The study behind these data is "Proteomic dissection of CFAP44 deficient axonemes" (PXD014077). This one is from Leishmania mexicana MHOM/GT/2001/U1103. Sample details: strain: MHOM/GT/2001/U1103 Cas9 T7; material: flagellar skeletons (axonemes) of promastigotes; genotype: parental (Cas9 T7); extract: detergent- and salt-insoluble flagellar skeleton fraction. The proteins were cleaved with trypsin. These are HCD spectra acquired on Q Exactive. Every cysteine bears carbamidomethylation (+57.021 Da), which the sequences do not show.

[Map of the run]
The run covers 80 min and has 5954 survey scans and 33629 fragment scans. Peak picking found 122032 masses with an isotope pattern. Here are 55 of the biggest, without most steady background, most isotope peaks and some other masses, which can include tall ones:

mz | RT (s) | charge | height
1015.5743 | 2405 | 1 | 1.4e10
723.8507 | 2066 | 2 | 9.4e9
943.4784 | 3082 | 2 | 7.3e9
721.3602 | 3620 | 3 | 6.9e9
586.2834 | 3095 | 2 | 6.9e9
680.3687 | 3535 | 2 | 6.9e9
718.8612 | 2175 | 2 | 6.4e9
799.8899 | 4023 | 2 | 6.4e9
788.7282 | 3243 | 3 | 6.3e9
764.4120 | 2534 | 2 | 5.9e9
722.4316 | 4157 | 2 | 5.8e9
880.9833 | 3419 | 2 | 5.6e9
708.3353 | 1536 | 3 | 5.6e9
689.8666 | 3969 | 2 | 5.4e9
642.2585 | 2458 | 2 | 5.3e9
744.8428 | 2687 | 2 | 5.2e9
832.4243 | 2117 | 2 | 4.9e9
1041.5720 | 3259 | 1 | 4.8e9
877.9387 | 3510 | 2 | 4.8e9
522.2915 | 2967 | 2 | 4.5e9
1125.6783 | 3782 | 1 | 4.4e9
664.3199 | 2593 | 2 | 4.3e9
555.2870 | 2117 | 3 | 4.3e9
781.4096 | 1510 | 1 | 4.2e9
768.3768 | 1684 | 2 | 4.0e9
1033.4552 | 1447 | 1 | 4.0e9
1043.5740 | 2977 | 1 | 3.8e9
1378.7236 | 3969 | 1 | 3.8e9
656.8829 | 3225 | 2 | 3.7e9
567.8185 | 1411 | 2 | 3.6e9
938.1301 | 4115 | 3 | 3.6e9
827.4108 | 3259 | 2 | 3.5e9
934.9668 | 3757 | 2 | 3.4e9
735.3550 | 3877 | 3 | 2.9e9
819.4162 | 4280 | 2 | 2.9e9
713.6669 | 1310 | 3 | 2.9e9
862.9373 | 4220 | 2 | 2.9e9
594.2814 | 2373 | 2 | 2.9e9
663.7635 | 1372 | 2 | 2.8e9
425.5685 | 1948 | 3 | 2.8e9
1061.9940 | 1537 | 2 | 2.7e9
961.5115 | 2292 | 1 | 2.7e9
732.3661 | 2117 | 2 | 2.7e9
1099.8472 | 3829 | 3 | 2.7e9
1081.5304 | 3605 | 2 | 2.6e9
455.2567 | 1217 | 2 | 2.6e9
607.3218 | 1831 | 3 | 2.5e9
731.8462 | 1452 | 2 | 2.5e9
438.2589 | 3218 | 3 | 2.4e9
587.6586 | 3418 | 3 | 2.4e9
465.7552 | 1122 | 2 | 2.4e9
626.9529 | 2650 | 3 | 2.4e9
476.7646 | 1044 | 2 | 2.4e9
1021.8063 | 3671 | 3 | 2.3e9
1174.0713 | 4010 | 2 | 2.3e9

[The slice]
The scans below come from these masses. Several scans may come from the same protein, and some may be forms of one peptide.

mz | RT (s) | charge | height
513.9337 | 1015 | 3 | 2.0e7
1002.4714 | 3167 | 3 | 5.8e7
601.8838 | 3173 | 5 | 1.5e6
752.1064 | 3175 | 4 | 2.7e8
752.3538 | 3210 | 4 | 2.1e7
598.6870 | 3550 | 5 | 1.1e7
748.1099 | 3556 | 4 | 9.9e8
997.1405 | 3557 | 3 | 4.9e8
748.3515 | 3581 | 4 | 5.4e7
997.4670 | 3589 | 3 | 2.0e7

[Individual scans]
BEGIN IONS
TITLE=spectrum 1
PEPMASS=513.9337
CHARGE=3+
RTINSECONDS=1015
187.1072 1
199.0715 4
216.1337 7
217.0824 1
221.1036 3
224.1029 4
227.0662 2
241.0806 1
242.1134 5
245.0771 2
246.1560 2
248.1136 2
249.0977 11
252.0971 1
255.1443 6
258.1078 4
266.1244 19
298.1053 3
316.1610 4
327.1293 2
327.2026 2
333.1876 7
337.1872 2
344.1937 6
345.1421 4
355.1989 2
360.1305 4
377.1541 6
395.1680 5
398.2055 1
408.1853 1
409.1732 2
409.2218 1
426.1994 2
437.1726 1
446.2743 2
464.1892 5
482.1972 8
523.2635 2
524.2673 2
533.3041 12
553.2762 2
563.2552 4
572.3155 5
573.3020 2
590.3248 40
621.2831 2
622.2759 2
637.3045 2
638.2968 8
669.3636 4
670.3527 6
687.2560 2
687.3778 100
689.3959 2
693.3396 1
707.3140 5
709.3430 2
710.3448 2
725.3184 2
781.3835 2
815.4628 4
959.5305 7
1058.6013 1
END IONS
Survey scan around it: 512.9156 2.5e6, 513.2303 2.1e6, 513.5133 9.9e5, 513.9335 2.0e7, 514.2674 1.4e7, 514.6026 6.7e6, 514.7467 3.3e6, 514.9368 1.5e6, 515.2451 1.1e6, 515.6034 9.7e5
Potential peptides:
- HQESVGSKPGSLSAR | 99%
Source protein: Flagellum targeting protein kharon1 (LMXM_36_5850, E9AU20)
Assignments: 687.3778 y(7), 590.3248 y(6), 266.1244 b(2), 533.3041 y(5), 249.0977 b(2)-NH3, 482.1972 b(4), 638.2968 b(6), 333.1876 y(3), 959.5305 y(10), 216.1337 internal-SK, 670.3527 y(7)-NH3, 377.1541 b(3)-H2O, 344.1937 y(7)++, 242.1134 internal-PGS, 464.1892 b(4)-H2O, 395.1680 b(3), 572.3155 y(6)-H2O, 707.3140 b(7)-H2O, 563.2552 b(5)-H2O, 316.1610 y(3)-NH3, 199.0715 internal-ES-H2O, 345.1421 internal-QES, 258.1078 internal-QE, 815.4628 y(8), 669.3636 y(7)-H2O, 224.1029 internal-PGS-H2O, 327.1293 internal-QES-H2O, 355.1989 internal-PGSL, 573.3020 y(6)-NH3, 246.1560 y(2), 725.3184 b(7), 446.2743 y(4), 248.1136 b(2)-H2O, 217.0824 internal-ES, 187.1072 internal-SV, 1058.6013 y(11)

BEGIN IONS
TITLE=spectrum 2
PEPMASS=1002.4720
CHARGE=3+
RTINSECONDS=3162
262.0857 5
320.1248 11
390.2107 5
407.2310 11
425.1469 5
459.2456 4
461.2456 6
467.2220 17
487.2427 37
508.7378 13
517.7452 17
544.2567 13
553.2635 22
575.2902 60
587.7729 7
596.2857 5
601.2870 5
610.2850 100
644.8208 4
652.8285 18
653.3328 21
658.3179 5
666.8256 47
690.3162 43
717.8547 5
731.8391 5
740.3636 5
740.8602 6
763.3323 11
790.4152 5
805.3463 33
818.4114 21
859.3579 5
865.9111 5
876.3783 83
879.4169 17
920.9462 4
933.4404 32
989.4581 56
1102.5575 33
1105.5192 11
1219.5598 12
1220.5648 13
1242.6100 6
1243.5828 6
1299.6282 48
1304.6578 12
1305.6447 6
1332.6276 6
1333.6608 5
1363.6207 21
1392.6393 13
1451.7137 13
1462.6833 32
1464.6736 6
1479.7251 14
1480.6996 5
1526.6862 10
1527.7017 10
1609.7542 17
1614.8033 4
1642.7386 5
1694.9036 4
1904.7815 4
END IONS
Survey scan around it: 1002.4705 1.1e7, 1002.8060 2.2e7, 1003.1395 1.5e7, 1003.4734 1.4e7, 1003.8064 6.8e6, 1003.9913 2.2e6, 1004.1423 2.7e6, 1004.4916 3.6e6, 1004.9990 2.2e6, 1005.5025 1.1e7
Potential peptides:
- GLCRPPHDTANLFYGGM[Oxidation]LLADDNAGSAR | 99%
Source protein: Flagellum targeting protein kharon1 (LMXM_36_5850, E9AU20)
Assignments: 610.2850 b(11)++, 876.3783 y(9), 575.2902 y(6), 989.4581 y(10), 1299.6282 y(14)-CH4SO, 666.8256 b(12)++, 690.3162 y(7), 487.2427 b(4), 805.3463 y(8), 1102.5575 y(11), 1462.6833 b(13)-NH3, 933.4404 b(8), 553.2635 b(10)++, 818.4114 b(7), 1363.6207 y(14), 517.7452 b(9)++, 1609.7542 y(16)-CH4SO, 467.2220 b(8)++, 1479.7251 b(13), 1220.5648 b(11) isotope, 544.2567 b(10)-H2O++, 1451.7137 a(13), 508.7378 b(9)-H2O++, 1304.6578 a(12), 1219.5598 b(11), 1105.5192 b(10), 1527.7017 y(15) isotope, 1526.6862 y(15), 740.8602 b(13)++ isotope, 1332.6276 b(12), 1242.6100 y(13)-CH4SO, 461.2456 y(5), 859.3579 y(9)-NH3, 740.3636 b(13)++, 425.1469 internal-YGGM[Oxidation], 731.8391 b(13)-NH3++, 262.0857 internal-GGM[Oxidation], 390.2107 y(4), 790.4152 a(7), 658.3179 b(12)-NH3++, 601.2870 b(11)-H2O++, 459.2456 a(4)

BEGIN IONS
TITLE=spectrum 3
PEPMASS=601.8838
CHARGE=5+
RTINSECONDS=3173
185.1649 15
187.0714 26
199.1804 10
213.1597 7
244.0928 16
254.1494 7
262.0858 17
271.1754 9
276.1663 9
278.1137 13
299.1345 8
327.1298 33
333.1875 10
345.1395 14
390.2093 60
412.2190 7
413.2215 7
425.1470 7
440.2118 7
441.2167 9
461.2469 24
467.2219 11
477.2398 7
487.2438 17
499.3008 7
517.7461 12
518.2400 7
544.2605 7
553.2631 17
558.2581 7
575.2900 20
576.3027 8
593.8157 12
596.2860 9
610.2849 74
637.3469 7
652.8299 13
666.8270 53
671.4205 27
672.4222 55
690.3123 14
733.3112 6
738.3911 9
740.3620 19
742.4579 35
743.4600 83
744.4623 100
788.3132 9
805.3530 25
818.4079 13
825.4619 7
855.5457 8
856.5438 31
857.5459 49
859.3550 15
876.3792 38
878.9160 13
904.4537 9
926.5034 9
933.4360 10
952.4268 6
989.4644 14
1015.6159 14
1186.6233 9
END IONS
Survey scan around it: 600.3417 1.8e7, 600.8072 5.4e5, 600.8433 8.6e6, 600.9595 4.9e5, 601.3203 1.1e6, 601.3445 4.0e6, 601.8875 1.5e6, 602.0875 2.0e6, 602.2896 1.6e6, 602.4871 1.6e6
The same neutral mass as scan 2, at another charge and at about the same time. The peaks in common include scan 2's b(12)++, b(13)++, y(4), y(5), y(6), y(7), y(9) and y(10).
Potential peptides:
- GLCRPPHDTANLFYGGM[Oxidation]LLADDNAGSAR | 99%
Source protein: Flagellum targeting protein kharon1 (LMXM_36_5850, E9AU20)
Assignments: 610.2849 b(11)++, 390.2093 y(4), 666.8270 b(12)++, 876.3792 y(9), 461.2469 y(5), 575.2900 y(6), 740.3620 b(13)++, 262.0858 internal-GGM[Oxidation], 553.2631 b(10)++, 487.2438 b(4), 859.3550 y(9)-NH3, 690.3123 y(7), 989.4644 y(10), 878.9160 b(16)++, 818.4079 b(7), 278.1137 internal-YGG, 517.7461 b(9)++, 467.2219 b(8)++, 933.4360 b(8), 333.1875 y(3), 788.3132 y(8)-NH3, 558.2581 y(6)-NH3, 544.2605 b(10)-H2O++, 425.1470 internal-YGGM[Oxidation], 952.4268 b(17)++

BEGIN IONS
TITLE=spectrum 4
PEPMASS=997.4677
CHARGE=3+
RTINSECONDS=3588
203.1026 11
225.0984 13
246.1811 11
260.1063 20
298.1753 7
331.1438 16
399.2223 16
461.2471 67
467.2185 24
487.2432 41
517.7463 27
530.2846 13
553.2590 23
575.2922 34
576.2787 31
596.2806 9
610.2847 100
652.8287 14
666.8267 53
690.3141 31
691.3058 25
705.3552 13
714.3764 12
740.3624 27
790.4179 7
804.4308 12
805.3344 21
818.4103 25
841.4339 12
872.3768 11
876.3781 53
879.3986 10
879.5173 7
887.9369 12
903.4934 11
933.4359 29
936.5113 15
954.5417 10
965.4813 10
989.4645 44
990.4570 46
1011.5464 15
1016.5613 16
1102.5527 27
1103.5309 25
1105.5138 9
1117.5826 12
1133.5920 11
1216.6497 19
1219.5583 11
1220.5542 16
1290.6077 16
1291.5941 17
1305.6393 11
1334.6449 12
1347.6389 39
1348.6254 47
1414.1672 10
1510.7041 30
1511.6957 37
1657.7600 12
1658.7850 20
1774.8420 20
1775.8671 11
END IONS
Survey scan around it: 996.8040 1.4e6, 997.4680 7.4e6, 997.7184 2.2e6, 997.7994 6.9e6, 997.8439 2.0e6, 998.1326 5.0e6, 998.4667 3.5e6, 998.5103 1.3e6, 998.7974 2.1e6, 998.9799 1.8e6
Potential peptides:
- GLCRPPHDTANLFYGGMLLADDNAGSAR with an M+1 precursor | 70%
Source protein: Flagellum targeting protein kharon1 (LMXM_36_5850, E9AU20), if the peptide is right
Assignments: 610.2847 b(11)++, 461.2471 y(5), 666.8267 b(12)++, 876.3781 y(9), 989.4645 y(10), 487.2432 b(4), 1347.6389 y(14), 1511.6957 y(15) isotope, 575.2922 y(6), 690.3141 y(7), 1510.7041 y(15), 933.4359 b(8), 740.3624 b(13)++, 1102.5527 y(11), 517.7463 b(9)++, 818.4103 b(7), 467.2185 b(8)++, 553.2590 b(10)++, 805.3344 y(8), 1291.5941 b(24)-H2O++, 1290.6077 y(13), 331.1438 b(3), 1220.5542 b(11) isotope, 1657.7600 y(16), 1219.5583 b(11), 1105.5138 b(10), 790.4179 a(7)

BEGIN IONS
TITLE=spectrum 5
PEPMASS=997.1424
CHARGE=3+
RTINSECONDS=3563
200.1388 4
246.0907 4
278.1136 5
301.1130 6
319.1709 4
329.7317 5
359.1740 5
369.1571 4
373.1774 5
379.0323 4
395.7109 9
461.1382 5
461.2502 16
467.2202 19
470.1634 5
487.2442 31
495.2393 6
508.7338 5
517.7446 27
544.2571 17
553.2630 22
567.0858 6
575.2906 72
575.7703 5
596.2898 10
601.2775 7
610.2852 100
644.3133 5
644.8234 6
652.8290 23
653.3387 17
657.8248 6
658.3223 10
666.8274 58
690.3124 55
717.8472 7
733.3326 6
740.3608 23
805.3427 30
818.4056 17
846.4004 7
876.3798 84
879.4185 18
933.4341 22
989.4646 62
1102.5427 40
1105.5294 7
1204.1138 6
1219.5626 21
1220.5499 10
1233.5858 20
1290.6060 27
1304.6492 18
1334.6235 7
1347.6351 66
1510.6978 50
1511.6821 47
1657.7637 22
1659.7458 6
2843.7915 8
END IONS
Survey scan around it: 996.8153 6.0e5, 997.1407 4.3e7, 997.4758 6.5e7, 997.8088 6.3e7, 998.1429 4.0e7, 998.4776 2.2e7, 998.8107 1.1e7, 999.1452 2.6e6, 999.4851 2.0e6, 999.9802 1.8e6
Compared with scan 3, the neutral mass is about 15.98 Da lighter. Recurring here: that scan's b(11)++, b(12)++, b(13)++, y(5), y(6), y(7), y(9) and y(10).
Potential peptides:
- GLCRPPHDTANLFYGGMLLADDNAGSAR | 99%
Source protein: Flagellum targeting protein kharon1 (LMXM_36_5850, E9AU20)
Assignments: 610.2852 b(11)++, 876.3798 y(9), 575.2906 y(6), 1347.6351 y(14), 989.4646 y(10), 666.8274 b(12)++, 690.3124 y(7), 1510.6978 y(15), 1102.5427 y(11), 487.2442 b(4), 805.3427 y(8), 1290.6060 y(13), 517.7446 b(9)++, 740.3608 b(13)++, 1657.7637 y(16), 553.2630 b(10)++, 933.4341 b(8), 1219.5626 b(11), 1233.5858 y(12), 467.2202 b(8)++, 544.2571 b(10)-H2O++, 818.4056 b(7), 461.2502 y(5), 1105.5294 b(10), 601.2775 b(11)-H2O++, 657.8248 b(12)-H2O++, 495.2393 y(10)++, 301.1130 internal-DNA, 359.1740 internal-GGML, 278.1136 internal-YGG, 246.0907 internal-GGM

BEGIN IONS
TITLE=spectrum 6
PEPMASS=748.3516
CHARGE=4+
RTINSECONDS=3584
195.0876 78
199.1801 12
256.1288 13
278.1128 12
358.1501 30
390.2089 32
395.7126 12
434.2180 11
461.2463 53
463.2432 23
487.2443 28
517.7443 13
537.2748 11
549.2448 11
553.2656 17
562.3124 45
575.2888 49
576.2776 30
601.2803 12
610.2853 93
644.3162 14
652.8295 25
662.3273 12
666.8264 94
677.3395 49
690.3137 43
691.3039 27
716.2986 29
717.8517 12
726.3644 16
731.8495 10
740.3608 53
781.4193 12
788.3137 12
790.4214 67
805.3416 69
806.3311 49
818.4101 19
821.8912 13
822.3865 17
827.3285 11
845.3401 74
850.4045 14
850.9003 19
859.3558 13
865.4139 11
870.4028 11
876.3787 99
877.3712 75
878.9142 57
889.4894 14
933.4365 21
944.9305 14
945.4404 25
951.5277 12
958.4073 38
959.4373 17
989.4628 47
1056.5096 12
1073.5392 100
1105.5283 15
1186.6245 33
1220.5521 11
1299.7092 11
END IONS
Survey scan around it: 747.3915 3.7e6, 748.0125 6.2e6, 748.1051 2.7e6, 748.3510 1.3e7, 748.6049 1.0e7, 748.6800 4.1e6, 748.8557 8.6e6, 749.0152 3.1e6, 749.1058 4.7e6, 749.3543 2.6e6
Potential peptides:
- GLCRPPHDTANLFYGGMLLADDNAGSAR with an M+1 precursor | 30%
Source protein: Flagellum targeting protein kharon1 (LMXM_36_5850, E9AU20), if the peptide is right
Assignments: 876.3787 y(9), 666.8264 b(12)++, 610.2853 b(11)++, 805.3416 y(8), 878.9142 b(16)++, 740.3608 b(13)++, 461.2463 y(5), 575.2888 y(6), 989.4628 y(10), 690.3137 y(7), 390.2089 y(4), 487.2443 b(4), 933.4365 b(8), 818.4101 b(7), 850.9003 b(15)++ isotope, 822.3865 b(14)++ isotope, 553.2656 b(10)++, 1105.5283 b(10), 850.4045 b(15)++, 821.8912 b(14)++, 859.3558 y(9)-NH3, 517.7443 b(9)++, 788.3137 y(8)-NH3, 601.2803 b(11)-H2O++, 278.1128 internal-YGG, 870.4028 b(16)-NH3++, 731.8495 b(13)-NH3++

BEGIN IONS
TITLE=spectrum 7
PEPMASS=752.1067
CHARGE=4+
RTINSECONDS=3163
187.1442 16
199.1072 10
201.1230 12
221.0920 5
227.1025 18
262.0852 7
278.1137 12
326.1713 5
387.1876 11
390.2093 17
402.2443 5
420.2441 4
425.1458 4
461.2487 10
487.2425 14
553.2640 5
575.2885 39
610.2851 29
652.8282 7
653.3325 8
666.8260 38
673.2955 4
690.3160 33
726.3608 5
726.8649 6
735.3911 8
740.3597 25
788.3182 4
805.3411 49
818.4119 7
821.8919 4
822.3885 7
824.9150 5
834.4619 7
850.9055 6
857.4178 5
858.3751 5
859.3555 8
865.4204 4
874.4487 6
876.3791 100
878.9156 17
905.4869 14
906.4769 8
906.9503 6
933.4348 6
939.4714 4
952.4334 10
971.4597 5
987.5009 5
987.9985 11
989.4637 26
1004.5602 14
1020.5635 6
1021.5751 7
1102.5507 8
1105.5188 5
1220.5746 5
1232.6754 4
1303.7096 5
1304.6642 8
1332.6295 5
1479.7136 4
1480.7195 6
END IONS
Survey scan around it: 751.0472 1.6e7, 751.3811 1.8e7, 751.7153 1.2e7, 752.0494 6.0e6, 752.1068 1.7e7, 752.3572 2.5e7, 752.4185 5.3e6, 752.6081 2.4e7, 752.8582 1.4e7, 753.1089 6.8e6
The same neutral mass as scan 2, at another charge and at about the same time. Shared peaks include scan 2's y(4), y(5), y(6), y(7), y(8), y(9), y(10) and y(11).
Potential peptides:
- GLCRPPHDTANLFYGGM[Oxidation]LLADDNAGSAR | 99%
Source protein: Flagellum targeting protein kharon1 (LMXM_36_5850, E9AU20)
Assignments: 876.3791 y(9), 805.3411 y(8), 575.2885 y(6), 666.8260 b(12)++, 690.3160 y(7), 610.2851 b(11)++, 989.4637 y(10), 740.3597 b(13)++, 878.9156 b(16)++, 390.2093 y(4), 487.2425 b(4), 278.1137 internal-YGG, 461.2487 y(5), 952.4334 b(17)++, 859.3555 y(9)-NH3, 1102.5507 y(11), 818.4119 b(7), 822.3885 b(14)++ isotope, 262.0852 internal-GGM[Oxidation], 933.4348 b(8), 1480.7195 b(13) isotope, 221.0920 internal-YG, 1105.5188 b(10), 553.2640 b(10)++, 858.3751 y(9)-H2O, 971.4597 y(10)-H2O, 788.3182 y(8)-NH3, 425.1458 internal-YGGM[Oxidation], 821.8919 b(14)++, 673.2955 y(7)-NH3, 1479.7136 b(13)

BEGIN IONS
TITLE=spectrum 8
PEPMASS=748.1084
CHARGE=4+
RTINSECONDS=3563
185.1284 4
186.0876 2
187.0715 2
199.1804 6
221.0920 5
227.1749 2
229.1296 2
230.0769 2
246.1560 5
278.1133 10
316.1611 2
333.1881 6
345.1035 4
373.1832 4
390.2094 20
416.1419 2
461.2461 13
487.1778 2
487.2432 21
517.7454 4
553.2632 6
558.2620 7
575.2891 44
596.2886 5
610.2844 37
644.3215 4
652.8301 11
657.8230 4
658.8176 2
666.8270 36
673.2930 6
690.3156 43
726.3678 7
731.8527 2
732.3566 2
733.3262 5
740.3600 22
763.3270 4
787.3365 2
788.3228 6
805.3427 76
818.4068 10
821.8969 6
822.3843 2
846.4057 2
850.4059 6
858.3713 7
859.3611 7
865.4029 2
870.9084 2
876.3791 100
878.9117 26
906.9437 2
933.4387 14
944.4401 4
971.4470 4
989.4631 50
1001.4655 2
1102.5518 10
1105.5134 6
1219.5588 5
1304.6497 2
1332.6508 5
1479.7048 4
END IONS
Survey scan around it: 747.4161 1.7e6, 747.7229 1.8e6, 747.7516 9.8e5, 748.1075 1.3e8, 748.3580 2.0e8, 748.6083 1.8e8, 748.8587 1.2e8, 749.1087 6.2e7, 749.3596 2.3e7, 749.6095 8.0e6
The same neutral mass as scan 5, in a different charge state and at about the same time. Recurring here: that scan's b(13)++, y(5), y(6), y(7), y(8), y(9), y(10) and y(11).
Potential peptides:
- GLCRPPHDTANLFYGGMLLADDNAGSAR | 99%
Source protein: Flagellum targeting protein kharon1 (LMXM_36_5850, E9AU20)
Assignments: 876.3791 y(9), 805.3427 y(8), 989.4631 y(10), 575.2891 y(6), 690.3156 y(7), 610.2844 b(11)++, 666.8270 b(12)++, 878.9117 b(16)++, 740.3600 b(13)++, 487.2432 b(4), 390.2094 y(4), 933.4387 b(8), 461.2461 y(5), 1102.5518 y(11), 278.1133 internal-YGG, 818.4068 b(7), 558.2620 y(6)-NH3, 858.3713 y(9)-H2O, 859.3611 y(9)-NH3, 1105.5134 b(10), 199.1804 internal-LL-CO, 821.8969 b(14)++, 850.4059 b(15)++, 333.1881 y(3), 553.2632 b(10)++, 788.3228 y(8)-NH3, 673.2930 y(7)-NH3, 1219.5588 b(11), 221.0920 internal-YG, 1332.6508 b(12), 246.1560 y(2), 517.7454 b(9)++, 1479.7048 b(13), 944.4401 b(17)++, 971.4470 y(10)-H2O, 185.1284 internal-LA, 373.1832 y(4)-NH3, 345.1035 internal-DDN, 657.8230 b(12)-H2O++, 316.1611 y(3)-NH3, 229.1296 y(2)-NH3, 732.3566 b(13)-NH3++ isotope, 227.1749 internal-LL, 230.0769 internal-DN, 731.8527 b(13)-NH3++, 416.1419 internal-ADDN, 1304.6497 a(12), 186.0876 internal-AN, 187.0715 internal-AD, 787.3365 y(8)-H2O

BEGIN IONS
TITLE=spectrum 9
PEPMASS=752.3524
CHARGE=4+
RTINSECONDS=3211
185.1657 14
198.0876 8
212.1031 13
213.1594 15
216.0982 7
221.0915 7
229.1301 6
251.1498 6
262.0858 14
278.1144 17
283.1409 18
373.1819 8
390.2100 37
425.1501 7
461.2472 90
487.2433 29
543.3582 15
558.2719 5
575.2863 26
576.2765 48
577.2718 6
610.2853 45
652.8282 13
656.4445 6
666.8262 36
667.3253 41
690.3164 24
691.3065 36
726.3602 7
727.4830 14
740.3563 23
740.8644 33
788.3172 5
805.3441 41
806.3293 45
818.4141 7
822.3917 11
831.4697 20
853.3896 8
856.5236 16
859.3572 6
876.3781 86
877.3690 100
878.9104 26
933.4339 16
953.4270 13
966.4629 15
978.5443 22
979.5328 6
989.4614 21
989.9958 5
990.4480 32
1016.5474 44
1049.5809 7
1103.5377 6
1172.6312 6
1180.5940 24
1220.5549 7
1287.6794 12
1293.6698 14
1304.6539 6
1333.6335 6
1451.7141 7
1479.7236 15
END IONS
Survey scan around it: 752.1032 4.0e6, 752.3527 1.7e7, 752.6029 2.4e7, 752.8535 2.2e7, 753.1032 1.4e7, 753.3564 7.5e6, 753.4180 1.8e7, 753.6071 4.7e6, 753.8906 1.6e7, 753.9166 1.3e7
Compared with scan 7, the neutral mass is about 0.98 Da heavier. Recurring here: that scan's b(8), b(11)++, b(12)++, b(13), b(13)++, b(16)++, y(4) and y(5). Shifted by that mass: that scan's y(6) to 576.2765, y(7) to 691.3065, y(8) to 806.3293, y(9) to 877.3690, y(10) to 990.4480.
Potential peptides:
- GLCRPPHDTANLFYGGM[Oxidation]LLADDN[Deamidated]AGSAR | 95%
Source protein: Flagellum targeting protein kharon1 (LMXM_36_5850, E9AU20)
Assignments: 877.3690 y(9), 461.2472 y(5), 576.2765 y(6), 610.2853 b(11)++, 806.3293 y(8), 667.3253 b(12)++ isotope, 390.2100 y(4), 691.3065 y(7), 666.8262 b(12)++, 740.8644 b(13)++ isotope, 990.4480 y(10), 487.2433 b(4), 878.9104 b(16)++, 740.3563 b(13)++, 278.1144 internal-YGG, 933.4339 b(8), 1479.7236 b(13), 262.0858 internal-GGM[Oxidation], 373.1819 y(4)-NH3, 198.0876 internal-AGS-H2O, 818.4141 b(7), 221.0915 internal-YG, 216.0982 internal-AGS, 1451.7141 a(13), 425.1501 internal-YGGM[Oxidation], 229.1301 y(2)-NH3, 1103.5377 y(11), 859.3572 y(9)-H2O, 558.2719 y(6)-H2O, 788.3172 y(8)-H2O

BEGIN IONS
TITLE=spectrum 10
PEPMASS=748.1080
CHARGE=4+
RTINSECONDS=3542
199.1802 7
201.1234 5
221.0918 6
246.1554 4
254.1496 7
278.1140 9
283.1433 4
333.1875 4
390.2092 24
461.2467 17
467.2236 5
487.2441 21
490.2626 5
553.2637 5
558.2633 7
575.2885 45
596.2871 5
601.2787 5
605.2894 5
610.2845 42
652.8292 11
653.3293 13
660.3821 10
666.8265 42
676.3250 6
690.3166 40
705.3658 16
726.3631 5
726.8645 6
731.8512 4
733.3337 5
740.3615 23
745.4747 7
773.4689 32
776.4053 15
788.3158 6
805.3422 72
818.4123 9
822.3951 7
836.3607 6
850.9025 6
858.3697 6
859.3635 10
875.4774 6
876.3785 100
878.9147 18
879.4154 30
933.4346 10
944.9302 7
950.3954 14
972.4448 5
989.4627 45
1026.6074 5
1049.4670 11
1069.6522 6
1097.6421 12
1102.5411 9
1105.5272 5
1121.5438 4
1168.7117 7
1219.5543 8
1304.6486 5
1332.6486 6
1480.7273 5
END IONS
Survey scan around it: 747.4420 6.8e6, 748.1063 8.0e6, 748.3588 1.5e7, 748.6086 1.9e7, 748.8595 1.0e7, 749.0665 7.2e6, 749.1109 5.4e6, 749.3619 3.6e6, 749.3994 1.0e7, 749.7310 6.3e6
The same precursor as scan 8 and at about the same time. The peaks in common include that scan's y(4), y(5), y(6), y(7), y(8), y(9), y(10) and y(11).
Potential peptides:
- GLCRPPHDTANLFYGGMLLADDNAGSAR | 99%
Source protein: Flagellum targeting protein kharon1 (LMXM_36_5850, E9AU20)
Assignments: 876.3785 y(9), 805.3422 y(8), 575.2885 y(6), 989.4627 y(10), 610.2845 b(11)++, 666.8265 b(12)++, 690.3166 y(7), 879.4154 b(16)++ isotope, 390.2092 y(4), 740.3615 b(13)++, 487.2441 b(4), 878.9147 b(16)++, 461.2467 y(5), 933.4346 b(8), 1102.5411 y(11), 278.1140 internal-YGG, 818.4123 b(7), 1219.5543 b(11), 558.2633 y(6)-NH3, 1332.6486 b(12), 788.3158 y(8)-NH3, 221.0918 internal-YG, 858.3697 y(9)-H2O, 553.2637 b(10)++, 601.2787 b(11)-H2O++, 1105.5272 b(10), 467.2236 b(8)++, 1304.6486 a(12), 972.4448 y(10)-NH3, 731.8512 b(13)-NH3++, 333.1875 y(3), 246.1554 y(2)

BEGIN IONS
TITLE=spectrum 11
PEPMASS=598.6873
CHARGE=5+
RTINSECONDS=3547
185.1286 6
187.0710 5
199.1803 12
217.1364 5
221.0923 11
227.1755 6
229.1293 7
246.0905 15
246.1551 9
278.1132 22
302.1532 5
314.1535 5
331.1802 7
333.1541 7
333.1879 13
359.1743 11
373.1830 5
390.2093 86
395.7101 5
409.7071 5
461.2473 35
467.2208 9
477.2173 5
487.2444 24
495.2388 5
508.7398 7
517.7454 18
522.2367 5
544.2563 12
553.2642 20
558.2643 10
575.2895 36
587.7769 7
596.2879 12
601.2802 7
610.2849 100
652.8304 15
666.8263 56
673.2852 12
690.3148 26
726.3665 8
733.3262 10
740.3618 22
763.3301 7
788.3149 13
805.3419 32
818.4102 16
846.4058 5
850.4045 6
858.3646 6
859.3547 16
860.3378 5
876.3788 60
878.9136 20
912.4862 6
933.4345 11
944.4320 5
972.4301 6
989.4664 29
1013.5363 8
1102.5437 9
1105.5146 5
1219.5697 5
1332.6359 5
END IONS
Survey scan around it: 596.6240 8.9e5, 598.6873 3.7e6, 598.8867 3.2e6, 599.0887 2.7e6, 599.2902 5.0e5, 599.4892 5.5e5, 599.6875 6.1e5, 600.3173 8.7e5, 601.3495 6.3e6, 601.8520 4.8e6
Same neutral mass as scan 10, in a different charge state and at about the same time. Shared peaks include scan 10's y(4), y(5), y(6), y(7), y(8), y(9), y(10) and y(11).
Potential peptides:
- GLCRPPHDTANLFYGGMLLADDNAGSAR | 99%
Source protein: Flagellum targeting protein kharon1 (LMXM_36_5850, E9AU20)
Assignments: 610.2849 b(11)++, 390.2093 y(4), 876.3788 y(9), 666.8263 b(12)++, 575.2895 y(6), 461.2473 y(5), 805.3419 y(8), 989.4664 y(10), 690.3148 y(7), 487.2444 b(4), 278.1132 internal-YGG, 740.3618 b(13)++, 553.2642 b(10)++, 878.9136 b(16)++, 517.7454 b(9)++, 818.4102 b(7), 859.3547 y(9)-NH3, 246.0905 internal-GGM, 333.1879 y(3), 788.3149 y(8)-NH3, 544.2563 b(10)-H2O++, 673.2852 y(7)-NH3, 199.1803 internal-LL-CO, 359.1743 internal-GGML, 221.0923 internal-YG, 933.4345 b(8), 558.2643 y(6)-NH3, 467.2208 b(8)++, 246.1551 y(2), 1102.5437 y(11), 229.1293 y(2)-NH3, 508.7398 b(9)-H2O++, 601.2802 b(11)-H2O++, 185.1286 internal-LA, 227.1755 internal-LL, 858.3646 y(9)-H2O, 972.4301 y(10)-NH3, 850.4045 b(15)++, 1105.5146 b(10), 1219.5697 b(11), 944.4320 b(17)++, 373.1830 y(4)-NH3, 302.1532 internal-GML, 495.2388 y(10)++, 187.0710 internal-AD, 409.7071 b(7)++, 1332.6359 b(12)

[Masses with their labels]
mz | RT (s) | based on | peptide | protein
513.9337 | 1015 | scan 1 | HQESVGSKPGSLSAR | Flagellum targeting protein kharon1 (E9AU20)
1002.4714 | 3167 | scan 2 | GLCRPPHDTANLFYGGM[Oxidation]LLADDNAGSAR | Flagellum targeting protein kharon1 (E9AU20)
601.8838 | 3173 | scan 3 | GLCRPPHDTANLFYGGM[Oxidation]LLADDNAGSAR | Flagellum targeting protein kharon1 (E9AU20)
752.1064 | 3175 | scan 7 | GLCRPPHDTANLFYGGM[Oxidation]LLADDNAGSAR | Flagellum targeting protein kharon1 (E9AU20)
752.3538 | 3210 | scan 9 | GLCRPPHDTANLFYGGM[Oxidation]LLADDN[Deamidated]AGSAR | Flagellum targeting protein kharon1 (E9AU20)
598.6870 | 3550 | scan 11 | GLCRPPHDTANLFYGGMLLADDNAGSAR | Flagellum targeting protein kharon1 (E9AU20)
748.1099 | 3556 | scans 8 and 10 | GLCRPPHDTANLFYGGMLLADDNAGSAR | Flagellum targeting protein kharon1 (E9AU20)
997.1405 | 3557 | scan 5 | GLCRPPHDTANLFYGGMLLADDNAGSAR | Flagellum targeting protein kharon1 (E9AU20)
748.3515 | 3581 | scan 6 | GLCRPPHDTANLFYGGMLLADDNAGSAR with an M+1 precursor (only a guess) | Flagellum targeting protein kharon1 (E9AU20), if the peptide is right
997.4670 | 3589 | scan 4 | GLCRPPHDTANLFYGGMLLADDNAGSAR with an M+1 precursor (uncertain) | Flagellum targeting protein kharon1 (E9AU20), if the peptide is right

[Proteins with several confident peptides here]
- Scans 1, 2, 3, 5, 7, 8, 9, 10 and 11: 2 peptides of Flagellum targeting protein kharon1 (LMXM_36_5850, E9AU20). These scans cover residues 338-380 of its 520 residues. Scans 4 and 6 may belong here too.